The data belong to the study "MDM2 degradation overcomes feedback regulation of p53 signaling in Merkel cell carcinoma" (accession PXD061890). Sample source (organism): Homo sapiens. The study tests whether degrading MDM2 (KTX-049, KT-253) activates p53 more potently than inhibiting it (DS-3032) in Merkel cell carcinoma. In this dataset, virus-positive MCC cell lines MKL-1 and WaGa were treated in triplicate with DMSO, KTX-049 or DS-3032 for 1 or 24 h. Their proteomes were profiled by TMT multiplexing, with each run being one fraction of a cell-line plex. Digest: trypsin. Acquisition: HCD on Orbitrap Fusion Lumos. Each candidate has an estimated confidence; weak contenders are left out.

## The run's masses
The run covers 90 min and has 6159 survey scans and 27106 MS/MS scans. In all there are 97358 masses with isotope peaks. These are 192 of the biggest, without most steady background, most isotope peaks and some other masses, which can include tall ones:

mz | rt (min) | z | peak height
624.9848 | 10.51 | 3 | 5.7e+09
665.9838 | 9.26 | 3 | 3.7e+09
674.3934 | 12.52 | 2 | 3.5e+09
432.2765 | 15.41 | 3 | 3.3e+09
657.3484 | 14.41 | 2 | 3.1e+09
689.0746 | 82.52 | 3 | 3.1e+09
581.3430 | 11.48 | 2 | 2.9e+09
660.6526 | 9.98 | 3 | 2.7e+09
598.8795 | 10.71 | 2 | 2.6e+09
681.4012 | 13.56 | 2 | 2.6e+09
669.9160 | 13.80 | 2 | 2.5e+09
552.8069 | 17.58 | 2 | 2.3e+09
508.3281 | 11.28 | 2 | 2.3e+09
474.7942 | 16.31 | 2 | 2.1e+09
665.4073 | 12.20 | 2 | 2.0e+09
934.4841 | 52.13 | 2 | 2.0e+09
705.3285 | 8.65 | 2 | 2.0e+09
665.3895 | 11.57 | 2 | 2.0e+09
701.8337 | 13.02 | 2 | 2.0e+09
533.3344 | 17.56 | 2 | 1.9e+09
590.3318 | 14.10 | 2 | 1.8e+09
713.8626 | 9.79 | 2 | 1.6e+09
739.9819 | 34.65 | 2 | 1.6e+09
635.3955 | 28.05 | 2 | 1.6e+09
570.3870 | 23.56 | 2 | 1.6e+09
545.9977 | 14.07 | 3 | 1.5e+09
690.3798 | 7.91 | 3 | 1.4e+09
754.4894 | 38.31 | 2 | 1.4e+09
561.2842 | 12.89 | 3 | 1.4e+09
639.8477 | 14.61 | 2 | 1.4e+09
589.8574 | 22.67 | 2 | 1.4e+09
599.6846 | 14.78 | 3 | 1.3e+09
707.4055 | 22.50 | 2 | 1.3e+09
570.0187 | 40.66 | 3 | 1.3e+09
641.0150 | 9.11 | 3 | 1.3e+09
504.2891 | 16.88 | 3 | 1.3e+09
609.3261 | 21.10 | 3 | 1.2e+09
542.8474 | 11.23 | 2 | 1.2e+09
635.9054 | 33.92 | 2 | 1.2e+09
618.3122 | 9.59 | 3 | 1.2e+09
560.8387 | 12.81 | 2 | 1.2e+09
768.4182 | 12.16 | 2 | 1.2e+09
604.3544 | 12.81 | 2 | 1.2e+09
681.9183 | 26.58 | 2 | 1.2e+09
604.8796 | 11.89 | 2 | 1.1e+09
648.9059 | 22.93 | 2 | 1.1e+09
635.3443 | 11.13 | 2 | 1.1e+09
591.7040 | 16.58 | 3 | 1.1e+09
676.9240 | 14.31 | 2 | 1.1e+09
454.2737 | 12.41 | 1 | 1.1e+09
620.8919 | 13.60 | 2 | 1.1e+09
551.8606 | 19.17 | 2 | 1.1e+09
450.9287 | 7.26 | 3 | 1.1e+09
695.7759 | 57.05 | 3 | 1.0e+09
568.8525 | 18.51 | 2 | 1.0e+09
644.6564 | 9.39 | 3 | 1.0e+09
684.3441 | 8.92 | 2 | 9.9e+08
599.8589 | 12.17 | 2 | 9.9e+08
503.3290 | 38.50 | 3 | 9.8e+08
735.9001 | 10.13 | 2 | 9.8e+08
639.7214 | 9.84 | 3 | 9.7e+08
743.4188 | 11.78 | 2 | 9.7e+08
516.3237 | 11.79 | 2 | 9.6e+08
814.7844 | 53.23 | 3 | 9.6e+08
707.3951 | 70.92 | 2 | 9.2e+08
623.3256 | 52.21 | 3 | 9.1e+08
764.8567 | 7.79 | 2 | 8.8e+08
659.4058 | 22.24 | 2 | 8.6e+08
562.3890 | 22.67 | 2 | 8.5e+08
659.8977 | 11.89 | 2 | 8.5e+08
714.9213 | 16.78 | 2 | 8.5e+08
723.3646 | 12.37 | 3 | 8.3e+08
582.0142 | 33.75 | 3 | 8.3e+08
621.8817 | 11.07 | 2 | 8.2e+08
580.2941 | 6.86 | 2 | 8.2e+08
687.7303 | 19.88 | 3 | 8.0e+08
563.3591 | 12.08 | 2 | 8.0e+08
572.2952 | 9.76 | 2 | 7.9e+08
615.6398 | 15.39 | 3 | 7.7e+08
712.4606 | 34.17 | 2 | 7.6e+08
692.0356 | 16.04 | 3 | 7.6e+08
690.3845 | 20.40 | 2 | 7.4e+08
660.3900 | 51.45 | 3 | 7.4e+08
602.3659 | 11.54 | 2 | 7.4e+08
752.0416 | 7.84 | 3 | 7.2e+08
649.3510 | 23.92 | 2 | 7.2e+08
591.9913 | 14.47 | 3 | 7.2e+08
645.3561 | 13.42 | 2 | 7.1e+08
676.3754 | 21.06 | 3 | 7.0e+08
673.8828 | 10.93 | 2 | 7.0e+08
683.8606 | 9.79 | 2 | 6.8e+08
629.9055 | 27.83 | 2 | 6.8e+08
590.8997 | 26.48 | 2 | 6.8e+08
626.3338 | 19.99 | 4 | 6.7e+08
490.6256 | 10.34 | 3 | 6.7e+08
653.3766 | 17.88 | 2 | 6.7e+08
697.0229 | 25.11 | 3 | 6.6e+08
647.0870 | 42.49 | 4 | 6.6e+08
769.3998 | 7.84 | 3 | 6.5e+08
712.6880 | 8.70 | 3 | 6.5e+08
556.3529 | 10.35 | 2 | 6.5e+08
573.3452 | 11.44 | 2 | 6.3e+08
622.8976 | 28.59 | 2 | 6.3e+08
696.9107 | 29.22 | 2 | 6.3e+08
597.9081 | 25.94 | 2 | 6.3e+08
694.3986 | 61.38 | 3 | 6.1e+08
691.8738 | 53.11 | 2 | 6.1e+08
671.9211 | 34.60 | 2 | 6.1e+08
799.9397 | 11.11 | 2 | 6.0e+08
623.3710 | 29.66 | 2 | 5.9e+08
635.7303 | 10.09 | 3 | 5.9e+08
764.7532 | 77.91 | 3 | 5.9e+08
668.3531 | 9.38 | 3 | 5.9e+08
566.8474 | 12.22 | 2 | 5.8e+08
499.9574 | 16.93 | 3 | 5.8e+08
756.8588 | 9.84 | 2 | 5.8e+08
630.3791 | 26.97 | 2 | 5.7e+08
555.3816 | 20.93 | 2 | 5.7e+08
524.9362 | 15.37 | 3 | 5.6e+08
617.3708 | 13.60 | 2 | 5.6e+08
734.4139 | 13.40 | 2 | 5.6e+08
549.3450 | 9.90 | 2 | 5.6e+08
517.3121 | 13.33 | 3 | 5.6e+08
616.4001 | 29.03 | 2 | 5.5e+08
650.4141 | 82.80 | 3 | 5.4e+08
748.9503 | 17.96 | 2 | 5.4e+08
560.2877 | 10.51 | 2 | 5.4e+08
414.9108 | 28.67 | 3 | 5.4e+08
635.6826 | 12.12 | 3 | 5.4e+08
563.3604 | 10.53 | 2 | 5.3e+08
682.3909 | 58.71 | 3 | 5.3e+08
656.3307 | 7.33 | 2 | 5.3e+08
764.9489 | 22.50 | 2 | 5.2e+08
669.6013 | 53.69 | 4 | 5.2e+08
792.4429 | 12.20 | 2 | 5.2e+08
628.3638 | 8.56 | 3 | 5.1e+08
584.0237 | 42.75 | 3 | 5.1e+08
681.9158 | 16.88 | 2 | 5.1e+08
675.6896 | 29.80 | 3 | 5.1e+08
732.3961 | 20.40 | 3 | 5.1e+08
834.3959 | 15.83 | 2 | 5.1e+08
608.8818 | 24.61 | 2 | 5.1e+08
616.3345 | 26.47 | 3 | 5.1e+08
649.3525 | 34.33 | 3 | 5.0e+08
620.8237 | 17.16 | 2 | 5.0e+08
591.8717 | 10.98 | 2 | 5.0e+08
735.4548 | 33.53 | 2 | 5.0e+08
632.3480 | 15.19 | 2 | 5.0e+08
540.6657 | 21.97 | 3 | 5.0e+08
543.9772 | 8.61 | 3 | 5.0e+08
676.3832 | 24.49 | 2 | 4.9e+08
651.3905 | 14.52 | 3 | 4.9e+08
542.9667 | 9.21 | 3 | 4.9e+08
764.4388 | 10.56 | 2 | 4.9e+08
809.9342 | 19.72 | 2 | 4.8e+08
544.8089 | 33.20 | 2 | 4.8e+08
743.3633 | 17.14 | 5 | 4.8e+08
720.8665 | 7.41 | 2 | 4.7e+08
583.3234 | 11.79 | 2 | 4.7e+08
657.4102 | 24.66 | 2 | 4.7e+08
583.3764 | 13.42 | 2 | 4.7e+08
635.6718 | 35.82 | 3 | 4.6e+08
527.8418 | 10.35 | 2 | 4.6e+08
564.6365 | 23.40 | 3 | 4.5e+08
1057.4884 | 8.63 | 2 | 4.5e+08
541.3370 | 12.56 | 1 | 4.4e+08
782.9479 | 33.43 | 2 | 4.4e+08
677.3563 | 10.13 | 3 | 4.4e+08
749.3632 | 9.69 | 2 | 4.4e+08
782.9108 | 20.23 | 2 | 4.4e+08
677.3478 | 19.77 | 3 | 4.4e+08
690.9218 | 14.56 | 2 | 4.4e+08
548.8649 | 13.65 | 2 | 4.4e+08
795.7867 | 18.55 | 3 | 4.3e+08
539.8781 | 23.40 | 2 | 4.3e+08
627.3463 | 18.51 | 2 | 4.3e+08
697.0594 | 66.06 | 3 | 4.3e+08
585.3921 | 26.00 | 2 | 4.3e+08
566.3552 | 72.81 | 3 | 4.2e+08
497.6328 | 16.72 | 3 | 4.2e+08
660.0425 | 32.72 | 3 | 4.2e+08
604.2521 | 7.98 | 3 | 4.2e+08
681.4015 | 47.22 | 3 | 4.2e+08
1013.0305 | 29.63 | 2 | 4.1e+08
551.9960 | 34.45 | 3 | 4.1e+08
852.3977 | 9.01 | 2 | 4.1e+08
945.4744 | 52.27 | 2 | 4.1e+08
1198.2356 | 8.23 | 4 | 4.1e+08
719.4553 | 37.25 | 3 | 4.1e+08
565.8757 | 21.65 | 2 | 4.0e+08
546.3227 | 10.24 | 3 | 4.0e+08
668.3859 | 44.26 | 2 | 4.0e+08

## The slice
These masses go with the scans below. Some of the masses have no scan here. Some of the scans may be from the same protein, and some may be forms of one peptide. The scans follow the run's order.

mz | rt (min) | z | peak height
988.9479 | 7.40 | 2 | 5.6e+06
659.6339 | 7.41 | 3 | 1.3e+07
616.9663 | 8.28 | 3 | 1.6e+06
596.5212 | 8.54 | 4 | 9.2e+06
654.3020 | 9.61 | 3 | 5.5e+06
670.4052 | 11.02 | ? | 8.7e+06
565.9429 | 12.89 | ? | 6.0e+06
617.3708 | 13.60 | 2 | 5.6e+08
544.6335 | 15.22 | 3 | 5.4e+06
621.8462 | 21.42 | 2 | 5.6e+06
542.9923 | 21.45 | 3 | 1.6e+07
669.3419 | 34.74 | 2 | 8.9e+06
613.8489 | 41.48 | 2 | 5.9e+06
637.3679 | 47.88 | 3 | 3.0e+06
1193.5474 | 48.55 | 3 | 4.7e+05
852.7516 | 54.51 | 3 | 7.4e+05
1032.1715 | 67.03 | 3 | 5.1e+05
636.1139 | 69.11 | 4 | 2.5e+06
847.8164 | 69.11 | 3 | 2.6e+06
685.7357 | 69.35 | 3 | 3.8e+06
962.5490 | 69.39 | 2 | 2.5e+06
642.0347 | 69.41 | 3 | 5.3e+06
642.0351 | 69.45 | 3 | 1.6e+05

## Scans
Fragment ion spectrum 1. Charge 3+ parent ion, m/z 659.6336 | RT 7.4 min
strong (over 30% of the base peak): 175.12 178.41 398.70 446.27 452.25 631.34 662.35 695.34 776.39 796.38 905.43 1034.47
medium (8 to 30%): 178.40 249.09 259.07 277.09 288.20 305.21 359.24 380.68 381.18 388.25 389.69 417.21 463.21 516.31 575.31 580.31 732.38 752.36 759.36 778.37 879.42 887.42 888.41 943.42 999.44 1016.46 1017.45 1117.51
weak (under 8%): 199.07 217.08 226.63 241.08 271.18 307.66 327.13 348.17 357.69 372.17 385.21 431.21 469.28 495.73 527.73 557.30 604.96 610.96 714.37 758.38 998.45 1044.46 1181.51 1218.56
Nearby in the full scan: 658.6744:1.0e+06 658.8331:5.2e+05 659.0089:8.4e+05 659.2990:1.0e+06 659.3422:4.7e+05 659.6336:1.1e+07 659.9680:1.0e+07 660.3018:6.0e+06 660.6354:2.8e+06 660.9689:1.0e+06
Annotated peaks: 175.12 y1; 199.07 int(DT-H2O); 217.08 int(DT); 249.09 int(TM[+15.9949]); 259.07 int(M[+15.9949]E-H2O); 271.18 y2-NH3; 277.09 int(M[+15.9949]E); 288.20 y2; 305.21 intact tag; 359.24 y3; 446.27 y4; 452.25 b1; 516.31 b2-CH4SO; 557.30 y5-H2O; 575.31 y5; 580.31 b2; 631.34 b3-CH4SO; 662.35 y6; 695.34 b3; 732.38 b4-CH4SO; 758.38 y7-H2O; 759.36 y7-NH3; 776.39 y7; 778.37 b4-H2O; 796.38 b4; 879.42 b5-CH4SO; 887.42 y8-H2O; 888.41 y8-NH3; 905.43 y8; 943.42 b5; 1016.46 y9-H2O; 1017.45 y9-NH3; 1034.47 y9; 1117.51 y10-CH4SO; 1181.51 y10; 1218.56 y11-CH4SO
Best hit: [+304.2071]-M[+15.9949]QDTM[+15.9949]EENSESALR [99%]
From: Tyrosine-protein phosphatase non-receptor type 2 (PTPN2, P17706)

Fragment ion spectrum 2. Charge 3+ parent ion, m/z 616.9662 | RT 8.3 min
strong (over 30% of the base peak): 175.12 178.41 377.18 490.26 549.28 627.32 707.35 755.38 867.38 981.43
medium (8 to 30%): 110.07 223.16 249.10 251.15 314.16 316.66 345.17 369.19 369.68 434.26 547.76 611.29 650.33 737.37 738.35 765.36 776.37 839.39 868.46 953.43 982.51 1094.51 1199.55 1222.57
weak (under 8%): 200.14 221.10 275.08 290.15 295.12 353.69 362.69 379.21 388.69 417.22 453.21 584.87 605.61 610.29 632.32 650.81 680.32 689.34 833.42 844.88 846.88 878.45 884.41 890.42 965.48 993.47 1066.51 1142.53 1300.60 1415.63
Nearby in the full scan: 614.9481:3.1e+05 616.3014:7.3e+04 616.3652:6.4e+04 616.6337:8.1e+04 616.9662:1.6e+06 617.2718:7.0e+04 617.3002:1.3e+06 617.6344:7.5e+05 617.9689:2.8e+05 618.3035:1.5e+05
Annotated peaks: 110.07 H immonium; 175.12 y1; 223.16 int(HI-CO); 251.15 int(HI); 275.08 int(C[+57.0215]N); 290.15 y2; 314.16 y5++; 369.19 y6-H2O++; 369.68 y6-NH3++; 377.18 y3; 379.21 int(LQH); 434.26 b1; 453.21 int(HISD); 490.26 y4; 549.28 b2; 610.29 y5-NH3; 611.29 p-NH3+++; 627.32 y5; 632.32 b3-H2O; 650.33 b3; 650.81 y11++; 680.32 b9++; 689.34 b4-H2O; 707.35 b4; 737.37 y6-H2O; 738.35 y6-NH3; 755.38 y6; 839.39 a5; 867.38 b5; 868.46 y7; 953.43 a6; 965.48 y8-NH3; 981.43 b6; 982.51 y8; 1066.51 a7; 1094.51 b7; 1142.53 y9; 1199.55 y10; 1222.57 b8; 1300.60 y11; 1415.63 y12
Best hit: [+304.2071]-EDTGC[+57.0215]NLQHISDR [99%]
From: Cyclin-Y (CCNY, Q8ND76)

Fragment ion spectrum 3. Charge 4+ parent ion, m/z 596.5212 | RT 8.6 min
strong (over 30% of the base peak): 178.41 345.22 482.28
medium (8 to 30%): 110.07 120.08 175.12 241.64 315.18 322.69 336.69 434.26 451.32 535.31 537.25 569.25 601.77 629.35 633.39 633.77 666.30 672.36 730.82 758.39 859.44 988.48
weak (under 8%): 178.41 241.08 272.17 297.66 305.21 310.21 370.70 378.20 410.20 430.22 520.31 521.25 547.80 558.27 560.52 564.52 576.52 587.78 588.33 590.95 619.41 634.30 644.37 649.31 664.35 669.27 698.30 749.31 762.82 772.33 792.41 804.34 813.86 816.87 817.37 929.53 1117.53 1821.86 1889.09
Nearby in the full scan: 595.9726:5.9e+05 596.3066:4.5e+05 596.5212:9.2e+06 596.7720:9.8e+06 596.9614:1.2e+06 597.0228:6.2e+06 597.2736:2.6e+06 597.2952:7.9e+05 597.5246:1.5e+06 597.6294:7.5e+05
Annotated peaks: 110.07 H immonium; 120.08 F immonium; 175.12 y1; 241.64 y4++; 305.21 intact tag; 315.18 y5++; 336.69 b3++; 345.22 y3; 370.70 y6-H2O++; 410.20 b4++; 430.22 y7++; 434.26 b1; 482.28 y4; 535.31 b2; 569.25 b7++; 629.35 y5; 633.77 b8++; 644.37 a3; 672.36 b3; 698.30 b9++; 758.39 y6; 762.82 b10++; 804.34 b11-H2O++; 859.44 y7; 988.48 y8; 1117.53 y9
Best hit: [+304.2071]-ETHM[+15.9949]M[+15.9949]GNEEETEFHGLR [99%]
From: Ribosomal oxygenase 2 (RIOX2, Q8IUF8)

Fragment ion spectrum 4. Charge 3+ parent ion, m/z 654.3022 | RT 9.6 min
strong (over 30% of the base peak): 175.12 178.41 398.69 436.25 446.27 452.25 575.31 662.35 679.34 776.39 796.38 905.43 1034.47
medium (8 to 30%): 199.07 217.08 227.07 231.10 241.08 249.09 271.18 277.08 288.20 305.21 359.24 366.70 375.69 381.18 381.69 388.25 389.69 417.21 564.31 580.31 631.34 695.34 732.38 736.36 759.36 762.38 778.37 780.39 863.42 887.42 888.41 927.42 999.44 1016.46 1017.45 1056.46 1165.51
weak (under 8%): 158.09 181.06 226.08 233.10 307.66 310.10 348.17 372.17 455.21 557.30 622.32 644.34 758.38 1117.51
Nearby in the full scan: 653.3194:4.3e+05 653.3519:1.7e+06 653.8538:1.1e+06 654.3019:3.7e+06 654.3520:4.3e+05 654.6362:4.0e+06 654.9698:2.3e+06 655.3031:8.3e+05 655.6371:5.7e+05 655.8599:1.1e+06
Compared with scan 1, this peptide measures about 15.99 Da lighter. Recurring here: that scan's y2, y3, y4, y5, y6, y7, y8 and y9. Moved by the same mass: scan 1's b5 to 927.42, y10 to 1165.51.
Annotated peaks: 158.09 y1-NH3; 175.12 y1; 199.07 int(DT-H2O); 217.08 int(DT); 233.10 int(TM); 271.18 y2-NH3; 288.20 y2; 305.21 intact tag; 359.24 y3; 446.27 y4; 452.25 b1; 557.30 y5-H2O; 575.31 y5; 580.31 b2; 631.34 b3-CH4SO; 644.34 y6-H2O; 662.35 y6; 695.34 b3; 732.38 b4-CH4SO; 758.38 y7-H2O; 759.36 y7-NH3; 776.39 y7; 778.37 b4-H2O; 796.38 b4; 863.42 b5-CH4SO; 887.42 y8-H2O; 888.41 y8-NH3; 905.43 y8; 927.42 b5; 1016.46 y9-H2O; 1017.45 y9-NH3; 1034.47 y9; 1056.46 b6; 1165.51 y10
Best hit: [+304.2071]-M[+15.9949]QDTMEENSESALR [98%]
From: Tyrosine-protein phosphatase non-receptor type 2 (PTPN2, P17706)

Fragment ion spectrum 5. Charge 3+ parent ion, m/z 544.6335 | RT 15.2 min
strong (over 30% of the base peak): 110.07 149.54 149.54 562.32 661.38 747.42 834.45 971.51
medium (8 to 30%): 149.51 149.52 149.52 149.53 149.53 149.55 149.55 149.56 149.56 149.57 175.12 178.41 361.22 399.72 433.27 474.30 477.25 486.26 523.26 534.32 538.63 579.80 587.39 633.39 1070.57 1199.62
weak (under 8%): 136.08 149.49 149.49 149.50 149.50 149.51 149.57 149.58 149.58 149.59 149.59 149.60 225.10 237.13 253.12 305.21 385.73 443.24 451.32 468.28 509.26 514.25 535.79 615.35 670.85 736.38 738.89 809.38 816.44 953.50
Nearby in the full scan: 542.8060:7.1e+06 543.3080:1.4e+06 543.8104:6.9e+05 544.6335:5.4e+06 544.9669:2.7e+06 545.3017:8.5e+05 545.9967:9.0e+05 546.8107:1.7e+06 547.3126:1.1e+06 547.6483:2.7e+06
Annotated peaks: 110.07 H immonium; 175.12 y1; 225.10 int(HS); 237.13 int(VH); 305.21 intact tag; 361.22 y3; 399.72 b4++; 433.27 b1; 443.24 b5++; 474.30 y4; 477.25 y8-H2O++; 486.26 y8++; 514.25 b6-H2O++; 523.26 b6++; 534.32 a2; 535.79 y9++; 538.63 p-H2O+++; 562.32 b2; 579.80 b7++; 587.39 y5; 633.39 a3; 661.38 b3; 670.85 b9-H2O++; 747.42 y6; 816.44 y7-H2O; 834.45 y7; 953.50 y8-H2O; 971.51 y8; 1070.57 y9; 1199.62 y10
Best hit: [+304.2071]-QEVHSC[+57.0215]LLSVR [99%]
From: C-Maf-inducing protein (CMIP, Q8IY22)

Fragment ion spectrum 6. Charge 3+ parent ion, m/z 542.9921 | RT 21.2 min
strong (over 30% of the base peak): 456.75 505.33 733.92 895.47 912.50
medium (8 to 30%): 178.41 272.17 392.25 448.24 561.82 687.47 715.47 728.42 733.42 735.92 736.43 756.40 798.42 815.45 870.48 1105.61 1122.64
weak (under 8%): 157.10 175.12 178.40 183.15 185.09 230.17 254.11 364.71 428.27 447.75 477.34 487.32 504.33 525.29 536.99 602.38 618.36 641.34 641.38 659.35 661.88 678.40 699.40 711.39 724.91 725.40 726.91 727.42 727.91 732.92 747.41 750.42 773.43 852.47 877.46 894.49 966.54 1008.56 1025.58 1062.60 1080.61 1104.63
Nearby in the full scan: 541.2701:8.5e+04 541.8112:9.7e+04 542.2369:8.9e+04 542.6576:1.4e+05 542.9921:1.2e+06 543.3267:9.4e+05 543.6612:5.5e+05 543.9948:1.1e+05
Annotated peaks: 157.10 int(PS-CO); 175.12 y1; 185.09 int(PS); 272.17 y2; 364.71 y6++; 392.25 b1; 428.27 y3; 447.75 y8-H2O++; 448.24 y8-NH3++; 456.75 y8++; 477.34 a2; 487.32 b2-H2O; 505.33 b2; 525.29 y4-NH3; 536.99 p-H2O+++; 561.82 y10++; 602.38 b3; 618.36 y11++; 641.34 int(PSSVNR); 641.38 y5; 678.40 b10++; 687.47 a4; 711.39 y6-NH3; 715.47 b4; 728.42 y6; 798.42 y7-NH3; 815.45 y7; 894.49 y8-H2O; 895.47 y8-NH3; 912.50 y8; 1008.56 y9-NH3; 1025.58 y9; 1104.63 y10-H2O; 1105.61 y10-NH3; 1122.64 y10
Best hit: [+304.2071]-SLPLPSSVNRPR [99%]
From: Centromere protein M (CENPM, Q9NSP4)

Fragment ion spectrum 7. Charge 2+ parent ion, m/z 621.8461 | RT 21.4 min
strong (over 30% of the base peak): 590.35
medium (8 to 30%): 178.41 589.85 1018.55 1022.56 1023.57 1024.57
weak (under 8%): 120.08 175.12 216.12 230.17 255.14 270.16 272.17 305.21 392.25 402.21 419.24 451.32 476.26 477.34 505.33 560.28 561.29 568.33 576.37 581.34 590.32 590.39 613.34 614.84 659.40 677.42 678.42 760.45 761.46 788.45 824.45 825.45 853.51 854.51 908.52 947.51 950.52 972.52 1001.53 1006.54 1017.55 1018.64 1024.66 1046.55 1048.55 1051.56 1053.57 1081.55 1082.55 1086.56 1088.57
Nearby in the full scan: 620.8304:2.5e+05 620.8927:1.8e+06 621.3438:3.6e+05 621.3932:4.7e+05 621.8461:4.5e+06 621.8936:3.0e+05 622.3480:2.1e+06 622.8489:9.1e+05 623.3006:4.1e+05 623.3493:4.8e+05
Annotated peaks: 120.08 F immonium; 175.12 y1; 255.14 y2-NH3; 272.17 y2; 305.21 intact tag; 392.25 b1; 402.21 y3-NH3; 419.24 y3; 477.34 a2; 505.33 b2; 576.37 b3; 589.85 p-CH4SO++; 659.40 b4-H2O; 677.42 b4; 760.45 b5-CH4SO; 824.45 b5; 825.45 b5 isotope
Best hit: [+304.2071]-SLATM[+15.9949]FPR [90%]
From: UBX domain-containing protein 4 (UBXN4, Q92575)

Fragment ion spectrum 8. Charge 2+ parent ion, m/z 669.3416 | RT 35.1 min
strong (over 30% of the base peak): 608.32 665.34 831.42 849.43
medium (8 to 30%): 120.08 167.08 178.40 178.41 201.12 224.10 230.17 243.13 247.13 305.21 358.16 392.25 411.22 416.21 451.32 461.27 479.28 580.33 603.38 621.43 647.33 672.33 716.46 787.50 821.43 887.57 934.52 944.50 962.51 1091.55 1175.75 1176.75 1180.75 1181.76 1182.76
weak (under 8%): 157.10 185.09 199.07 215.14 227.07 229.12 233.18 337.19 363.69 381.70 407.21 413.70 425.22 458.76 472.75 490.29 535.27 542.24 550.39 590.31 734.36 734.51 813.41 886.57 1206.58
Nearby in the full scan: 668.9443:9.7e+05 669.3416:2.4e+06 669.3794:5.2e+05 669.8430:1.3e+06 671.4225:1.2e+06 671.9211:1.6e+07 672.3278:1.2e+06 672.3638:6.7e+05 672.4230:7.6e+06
Annotated peaks: 157.10 int(PS-CO); 167.08 int(PS-H2O); 185.09 int(PS); 201.12 int(SL); 215.14 int(LE-CO); 229.12 y2-H2O; 243.13 int(LE); 247.13 y2; 305.21 intact tag; 358.16 y3-H2O; 392.25 b1; 461.27 b2-H2O; 479.28 b2; 542.24 int(PSLED); 580.33 a3; 590.31 b3-H2O; 608.32 b3; 647.33 b4-H2O; 665.34 b4; 821.43 a6; 831.42 b6-H2O; 849.43 b6; 934.52 a7; 944.50 b7-H2O; 962.51 b7; 1091.55 b8; 1206.58 b9
Best hit: [+304.2071]-SSEGPSLEDL [99%]
From: Centromere protein M (CENPM, Q9NSP4)

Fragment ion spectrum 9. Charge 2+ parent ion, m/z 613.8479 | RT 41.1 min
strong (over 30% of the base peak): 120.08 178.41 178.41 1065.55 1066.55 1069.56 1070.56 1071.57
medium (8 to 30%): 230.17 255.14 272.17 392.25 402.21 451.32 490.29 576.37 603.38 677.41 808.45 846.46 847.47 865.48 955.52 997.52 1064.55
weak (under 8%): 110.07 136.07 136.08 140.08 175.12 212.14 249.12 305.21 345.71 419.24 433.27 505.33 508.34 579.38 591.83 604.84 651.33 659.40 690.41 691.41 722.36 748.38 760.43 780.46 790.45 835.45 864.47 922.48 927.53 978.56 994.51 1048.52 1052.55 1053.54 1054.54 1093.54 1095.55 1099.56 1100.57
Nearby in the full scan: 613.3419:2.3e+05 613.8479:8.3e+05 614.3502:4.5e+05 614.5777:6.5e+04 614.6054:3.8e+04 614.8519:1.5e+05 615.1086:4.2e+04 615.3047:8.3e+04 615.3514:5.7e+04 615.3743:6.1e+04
Against scan 7, the neutral mass is about 16.00 Da lighter. Recurring here: that scan's b1, b2, b3, b4, y1, y2 and y3. Moved by the same mass: scan 7's b5 to 808.45.
Annotated peaks: 120.08 F immonium; 175.12 y1; 255.14 y2-NH3; 272.17 y2; 305.21 intact tag; 392.25 b1; 402.21 y3-NH3; 419.24 y3; 505.33 b2; 576.37 b3; 604.84 p-H2O++; 651.33 y5; 659.40 b4-H2O; 677.41 b4; 722.36 y6; 780.46 a5; 790.45 b5-H2O; 808.45 b5; 835.45 y7; 927.53 a6; 955.52 b6
Best hit: [+304.2071]-SLATMFPR [99%]
From: UBX domain-containing protein 4 (UBXN4, Q92575)

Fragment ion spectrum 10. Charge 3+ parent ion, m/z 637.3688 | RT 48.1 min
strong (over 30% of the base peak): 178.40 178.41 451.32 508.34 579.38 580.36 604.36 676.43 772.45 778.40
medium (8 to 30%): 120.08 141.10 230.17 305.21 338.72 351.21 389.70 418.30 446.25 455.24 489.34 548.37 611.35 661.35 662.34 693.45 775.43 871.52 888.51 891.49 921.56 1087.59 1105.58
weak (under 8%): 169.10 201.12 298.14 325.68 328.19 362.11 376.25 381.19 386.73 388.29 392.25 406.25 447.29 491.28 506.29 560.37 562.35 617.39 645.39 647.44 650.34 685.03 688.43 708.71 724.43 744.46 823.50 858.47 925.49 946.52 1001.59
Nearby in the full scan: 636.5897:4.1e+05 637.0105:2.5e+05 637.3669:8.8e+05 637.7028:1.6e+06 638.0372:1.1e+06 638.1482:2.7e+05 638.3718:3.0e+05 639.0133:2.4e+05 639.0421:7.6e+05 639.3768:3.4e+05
Annotated peaks: 120.08 F immonium; 141.10 int(PA-CO); 169.10 int(PA); 201.12 int(VT); 305.21 intact tag; 338.72 y4++; 418.30 b1; 451.32 y1; 489.34 b2; 508.34 y2; 562.35 y3-NH3; 579.38 y3; 604.36 b3; 676.43 y4; 744.46 a5; 772.45 b5; 823.50 y5; 871.52 b6; 1087.59 b8
Best hit: [+304.2071]-LADPAVTDFPAGK[+304.2071] [99%]
From: Zinc finger protein 346 (ZNF346, Q9UL40)

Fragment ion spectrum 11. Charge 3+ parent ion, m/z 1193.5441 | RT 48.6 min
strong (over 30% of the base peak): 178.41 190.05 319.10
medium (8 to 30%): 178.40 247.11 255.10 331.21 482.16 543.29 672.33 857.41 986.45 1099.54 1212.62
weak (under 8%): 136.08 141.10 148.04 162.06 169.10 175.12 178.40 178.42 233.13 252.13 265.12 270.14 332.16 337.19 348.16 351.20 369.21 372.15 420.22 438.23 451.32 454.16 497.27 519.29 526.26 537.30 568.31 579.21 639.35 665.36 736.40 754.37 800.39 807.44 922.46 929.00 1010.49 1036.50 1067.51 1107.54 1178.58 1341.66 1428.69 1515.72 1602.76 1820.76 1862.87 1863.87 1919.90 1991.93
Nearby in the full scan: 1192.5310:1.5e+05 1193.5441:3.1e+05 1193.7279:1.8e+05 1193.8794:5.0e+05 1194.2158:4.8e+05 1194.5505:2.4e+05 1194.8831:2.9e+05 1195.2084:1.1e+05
Annotated peaks: 136.08 Y immonium; 141.10 int(PA-CO); 162.06 a1; 169.10 int(PA); 175.12 y1; 190.05 b1; 252.13 int(PAT-H2O); 255.10 b2-CH4SO; 270.14 int(PAT); 319.10 b2; 331.21 y3; 332.16 int(YPA); 337.19 int(PAPA); 348.16 int(PYS); 369.21 int(PATV); 438.23 int(PAPAT); 454.16 a3; 482.16 b3; 497.27 int(PATVQ); 526.26 y5-NH3; 537.30 int(PAPATV); 543.29 y5; 568.31 int(PATVQA); 579.21 b4; 672.33 y6; 800.39 y7; 857.41 y8; 986.45 y9; 1099.54 y10; 1212.62 y11; 1341.66 y12; 1428.69 y13; 1515.72 y14; 1602.76 y15; 1862.87 y17; 1863.87 y17 isotope; 1919.90 y18
Best hit: [+42.0106]-M[+15.9949]EYPAPATVQAADGGAAGPYSSSELLEGQEPDGVR [99%]
From: Zinc finger protein 346 (ZNF346, Q9UL40)

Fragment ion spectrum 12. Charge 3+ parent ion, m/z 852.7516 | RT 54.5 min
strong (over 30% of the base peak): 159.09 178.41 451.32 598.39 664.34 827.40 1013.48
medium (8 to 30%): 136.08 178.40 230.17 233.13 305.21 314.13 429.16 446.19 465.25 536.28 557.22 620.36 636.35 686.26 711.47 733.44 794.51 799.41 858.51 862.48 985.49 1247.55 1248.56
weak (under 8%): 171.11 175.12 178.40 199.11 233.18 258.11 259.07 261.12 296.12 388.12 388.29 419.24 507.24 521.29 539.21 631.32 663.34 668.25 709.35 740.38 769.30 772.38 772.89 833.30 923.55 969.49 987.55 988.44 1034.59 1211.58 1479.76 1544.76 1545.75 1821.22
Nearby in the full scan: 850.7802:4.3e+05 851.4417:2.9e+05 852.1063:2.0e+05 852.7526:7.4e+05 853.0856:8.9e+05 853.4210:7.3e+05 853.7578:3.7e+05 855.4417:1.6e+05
Annotated peaks: 136.08 Y immonium; 159.09 W immonium; 171.11 int(PT-CO); 199.11 int(PT); 258.11 int(QE); 296.12 int(PTD-H2O); 305.21 intact tag; 314.13 int(PTD); 429.16 int(PTDD); 451.32 y1; 465.25 b1; 536.28 b2; 557.22 int(PTDDQ); 598.39 y2; 636.35 a3; 664.34 b3; 686.26 int(PTDDQE); 711.47 y3; 740.38 y10-CH4SO++; 772.38 y10++; 772.89 y10++ isotope; 794.51 y4-CH4SO; 799.41 a4; 827.40 b4; 858.51 y4; 923.55 y5-CH4SO; 985.49 a5; 987.55 y5; 1013.48 b5; 1211.58 b7; 1479.76 y10-CH4SO
Best hit: [+304.2071]-C[+57.0215]AQYWPTDDQEM[+15.9949]LFK[+304.2071] [99%]
From: Tyrosine-protein phosphatase non-receptor type 2 (PTPN2, P17706)

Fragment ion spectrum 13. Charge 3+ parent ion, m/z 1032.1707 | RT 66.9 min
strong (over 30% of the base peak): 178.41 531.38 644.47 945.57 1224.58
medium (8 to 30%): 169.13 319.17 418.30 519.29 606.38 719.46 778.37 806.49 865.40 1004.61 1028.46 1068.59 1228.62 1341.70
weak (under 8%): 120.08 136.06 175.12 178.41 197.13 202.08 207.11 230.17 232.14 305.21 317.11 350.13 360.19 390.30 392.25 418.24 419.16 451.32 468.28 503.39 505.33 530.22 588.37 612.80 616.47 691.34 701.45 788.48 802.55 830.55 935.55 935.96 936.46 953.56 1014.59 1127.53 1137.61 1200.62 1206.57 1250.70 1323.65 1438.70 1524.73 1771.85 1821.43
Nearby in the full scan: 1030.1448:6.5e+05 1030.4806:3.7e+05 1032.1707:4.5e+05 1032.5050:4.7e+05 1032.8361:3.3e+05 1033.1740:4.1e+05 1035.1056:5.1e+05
Annotated peaks: 120.08 F immonium; 169.13 int(VP-CO); 175.12 y1; 197.13 int(VP); 202.08 int(SN); 232.14 y2; 305.21 intact tag; 317.11 int(NDS); 319.17 y3; 350.13 int(SFD); 360.19 int(PVY); 392.25 b1; 418.24 y4; 505.33 b2; 519.29 y5; 588.37 b3-H2O; 606.38 b3; 612.80 y12++; 691.34 y7; 701.45 b4-H2O; 719.46 b4; 778.37 y8; 788.48 b5-H2O; 806.49 b5; 865.40 y9; 935.55 b6-H2O; 953.56 b6; 1028.46 y10; 1068.59 b7; 1127.53 y11; 1200.62 a8; 1206.57 y12-H2O; 1224.58 y12; 1228.62 b8; 1323.65 y13; 1341.70 b9; 1524.73 y15; 1771.85 b13
Best hit: [+304.2071]-SLTISFDC[+57.0215]LNDSNVPVYSSGDTVSGR [99%]
From: Arrestin domain-containing protein 3 (ARRDC3, Q96B67)

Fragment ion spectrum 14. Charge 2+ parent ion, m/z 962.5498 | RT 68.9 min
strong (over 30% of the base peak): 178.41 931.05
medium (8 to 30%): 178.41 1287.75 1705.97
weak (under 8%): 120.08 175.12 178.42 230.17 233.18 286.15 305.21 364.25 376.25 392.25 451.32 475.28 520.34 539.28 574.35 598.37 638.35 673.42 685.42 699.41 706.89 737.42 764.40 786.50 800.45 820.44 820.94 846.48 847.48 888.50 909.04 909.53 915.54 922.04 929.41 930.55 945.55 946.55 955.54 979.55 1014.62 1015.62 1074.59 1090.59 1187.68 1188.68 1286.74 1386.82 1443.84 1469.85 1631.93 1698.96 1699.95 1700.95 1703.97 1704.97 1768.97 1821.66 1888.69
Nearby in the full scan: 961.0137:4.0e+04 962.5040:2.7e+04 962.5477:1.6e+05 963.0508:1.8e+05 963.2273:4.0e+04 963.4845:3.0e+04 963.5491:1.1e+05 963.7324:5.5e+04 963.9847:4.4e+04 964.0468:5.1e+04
Annotated peaks: 120.08 F immonium; 175.12 y1; 286.15 y2-NH3; 305.21 intact tag; 364.25 a1; 392.25 b1; 475.28 b2-CH4SO; 539.28 b2; 574.35 b3-CH4SO; 598.37 y5; 638.35 b3; 673.42 b4-CH4SO; 699.41 y6; 737.42 b4; 786.50 b5-CH4SO; 846.48 y7; 915.54 b6-CH4SO; 930.55 p-CH4SO++; 945.55 y8; 979.55 b6; 1014.62 b7-CH4SO; 1015.62 b7-CH4SO isotope; 1074.59 y9; 1187.68 y10; 1286.74 y11
Best hit: [+304.2071]-SM[+15.9949]VVIEVFTPVVQR [90%]
From: C-Maf-inducing protein (CMIP, Q8IY22)

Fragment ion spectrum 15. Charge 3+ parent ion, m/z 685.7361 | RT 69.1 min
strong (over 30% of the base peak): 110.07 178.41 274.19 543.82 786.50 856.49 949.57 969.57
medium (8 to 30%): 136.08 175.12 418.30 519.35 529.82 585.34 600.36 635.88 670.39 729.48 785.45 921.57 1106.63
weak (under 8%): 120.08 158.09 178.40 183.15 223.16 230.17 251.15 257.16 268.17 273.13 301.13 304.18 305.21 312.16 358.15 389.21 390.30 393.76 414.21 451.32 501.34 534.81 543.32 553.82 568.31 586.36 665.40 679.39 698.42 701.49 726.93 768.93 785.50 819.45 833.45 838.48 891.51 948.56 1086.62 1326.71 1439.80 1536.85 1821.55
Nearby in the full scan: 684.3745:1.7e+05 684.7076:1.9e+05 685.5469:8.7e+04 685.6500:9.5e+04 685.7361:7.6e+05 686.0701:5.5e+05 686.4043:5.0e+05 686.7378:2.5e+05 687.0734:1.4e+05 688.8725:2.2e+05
Annotated peaks: 110.07 H immonium; 136.08 Y immonium; 158.09 y1-NH3; 175.12 y1; 223.16 int(HL-CO); 251.15 int(HL); 257.16 y2-NH3; 268.17 int(PLG); 273.13 int(YH-CO); 274.19 y2; 301.13 int(YH); 305.21 intact tag; 312.16 int(PVD); 358.15 int(GYH); 389.21 y3; 390.30 a1; 414.21 int(YHL); 418.30 b1; 501.34 b2-H2O; 519.35 b2; 534.81 b7-H2O++; 543.82 b7++; 553.82 y10++; 568.31 y5-NH3; 585.34 y5; 600.36 b8++; 635.88 b9++; 670.39 b10-H2O++; 679.39 b10++; 698.42 y6; 701.49 a4; 726.93 b11-H2O++; 729.48 b4; 768.93 y14++; 785.45 y7; 786.50 b5; 819.45 y15++; 838.48 y8-H2O; 856.49 y8; 891.51 b14++; 921.57 a6; 949.57 b6; 969.57 y9; 1086.62 b7; 1106.63 y10; 1326.71 y12; 1439.80 y13; 1536.85 y14
Best hit: [+304.2071]-LTPLGYHLASLPVDVR [99%]
From: Putative ATP-dependent RNA helicase DHX57 (DHX57, Q6P158)

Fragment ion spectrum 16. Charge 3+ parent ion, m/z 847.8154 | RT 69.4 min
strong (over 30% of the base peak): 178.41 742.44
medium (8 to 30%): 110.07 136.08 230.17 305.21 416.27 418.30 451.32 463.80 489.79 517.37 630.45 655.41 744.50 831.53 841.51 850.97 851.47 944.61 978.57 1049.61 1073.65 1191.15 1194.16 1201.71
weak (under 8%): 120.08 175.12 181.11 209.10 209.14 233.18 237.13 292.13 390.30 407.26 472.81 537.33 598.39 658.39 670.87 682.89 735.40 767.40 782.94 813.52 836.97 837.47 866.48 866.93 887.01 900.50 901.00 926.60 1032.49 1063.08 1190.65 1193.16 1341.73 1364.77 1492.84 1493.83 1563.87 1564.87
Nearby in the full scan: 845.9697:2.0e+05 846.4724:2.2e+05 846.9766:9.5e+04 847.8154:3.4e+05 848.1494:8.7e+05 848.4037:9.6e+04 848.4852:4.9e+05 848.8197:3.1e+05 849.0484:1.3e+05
Annotated peaks: 110.07 H immonium; 120.08 F immonium; 136.08 Y immonium; 181.11 int(AH-CO); 209.10 int(AH); 209.14 int(HV-CO); 237.13 int(HV); 292.13 int(QY); 305.21 intact tag; 390.30 a1; 418.30 b1; 451.32 y1; 489.79 y6++; 517.37 b2; 598.39 y2; 630.45 b3; 655.41 y3; 670.87 y9++; 742.44 y4; 744.50 b4; 813.52 b5-H2O; 831.53 b5; 841.51 y5; 850.97 b12++; 851.47 b12++ isotope; 900.50 b13++; 901.00 b13++ isotope; 926.60 b6-H2O; 944.61 b6; 978.57 y6; 1049.61 y7; 1073.65 b7; 1201.71 b8; 1364.77 b9; 1492.84 b10; 1493.83 b10 isotope; 1563.87 b11; 1564.87 b11 isotope
Best hit: [+304.2071]-IVLNSIEQYQAHVSGFK[+304.2071] [99%]
From: Zinc finger protein 346 (ZNF346, Q9UL40)

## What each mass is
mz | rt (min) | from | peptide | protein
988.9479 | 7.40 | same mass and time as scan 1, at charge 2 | [+304.2071]-M[+15.9949]QDTM[+15.9949]EENSESALR | PTPN2
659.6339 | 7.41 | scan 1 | [+304.2071]-M[+15.9949]QDTM[+15.9949]EENSESALR | PTPN2
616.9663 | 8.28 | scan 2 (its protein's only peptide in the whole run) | [+304.2071]-EDTGC[+57.0215]NLQHISDR | CCNY (rests on one peptide)
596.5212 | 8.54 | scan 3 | [+304.2071]-ETHM[+15.9949]M[+15.9949]GNEEETEFHGLR | RIOX2
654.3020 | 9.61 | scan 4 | [+304.2071]-M[+15.9949]QDTMEENSESALR | PTPN2
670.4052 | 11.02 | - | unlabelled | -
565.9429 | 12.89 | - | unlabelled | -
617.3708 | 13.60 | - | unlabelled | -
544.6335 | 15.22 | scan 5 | [+304.2071]-QEVHSC[+57.0215]LLSVR | CMIP
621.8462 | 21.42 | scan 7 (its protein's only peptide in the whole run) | [+304.2071]-SLATM[+15.9949]FPR | UBXN4 (rests on one peptide)
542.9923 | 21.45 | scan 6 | [+304.2071]-SLPLPSSVNRPR | CENPM
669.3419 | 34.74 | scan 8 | [+304.2071]-SSEGPSLEDL | CENPM
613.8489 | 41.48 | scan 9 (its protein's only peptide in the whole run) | [+304.2071]-SLATMFPR | UBXN4 (rests on one peptide)
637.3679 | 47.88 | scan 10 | [+304.2071]-LADPAVTDFPAGK[+304.2071] | ZNF346
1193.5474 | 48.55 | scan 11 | [+42.0106]-M[+15.9949]EYPAPATVQAADGGAAGPYSSSELLEGQEPDGVR | ZNF346
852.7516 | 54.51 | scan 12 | [+304.2071]-C[+57.0215]AQYWPTDDQEM[+15.9949]LFK[+304.2071] | PTPN2
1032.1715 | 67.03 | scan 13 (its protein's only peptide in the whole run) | [+304.2071]-SLTISFDC[+57.0215]LNDSNVPVYSSGDTVSGR | ARRDC3 (rests on one peptide)
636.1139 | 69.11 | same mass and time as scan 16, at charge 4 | [+304.2071]-IVLNSIEQYQAHVSGFK[+304.2071] | ZNF346
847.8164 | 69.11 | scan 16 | [+304.2071]-IVLNSIEQYQAHVSGFK[+304.2071] | ZNF346
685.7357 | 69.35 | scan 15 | [+304.2071]-LTPLGYHLASLPVDVR | DHX57
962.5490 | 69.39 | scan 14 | [+304.2071]-SM[+15.9949]VVIEVFTPVVQR | CMIP
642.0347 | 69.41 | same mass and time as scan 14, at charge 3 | [+304.2071]-SM[+15.9949]VVIEVFTPVVQR | CMIP
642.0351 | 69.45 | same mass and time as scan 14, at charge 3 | [+304.2071]-SM[+15.9949]VVIEVFTPVVQR | CMIP

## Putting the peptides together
- Scans 1, 4 and 12: 2 peptides of Tyrosine-protein phosphatase non-receptor type 2 (PTPN2, P17706). These scans cover residues 123-137 and 337-350 of its 415 residues.
- Scans 5 and 14: 2 peptides of C-Maf-inducing protein (CMIP, Q8IY22). These scans cover residues 256-269 and 509-519 of its 773 residues.
- Scans 6 and 8: 2 peptides of Centromere protein M (CENPM, Q9NSP4). These scans cover residues 51-62 and 171-180 of its 180 residues.
- Scans 10, 11 and 16: 3 peptides of Zinc finger protein 346 (ZNF346, Q9UL40). These scans cover residues 1-35, 225-237 and 246-262 of its 294 residues.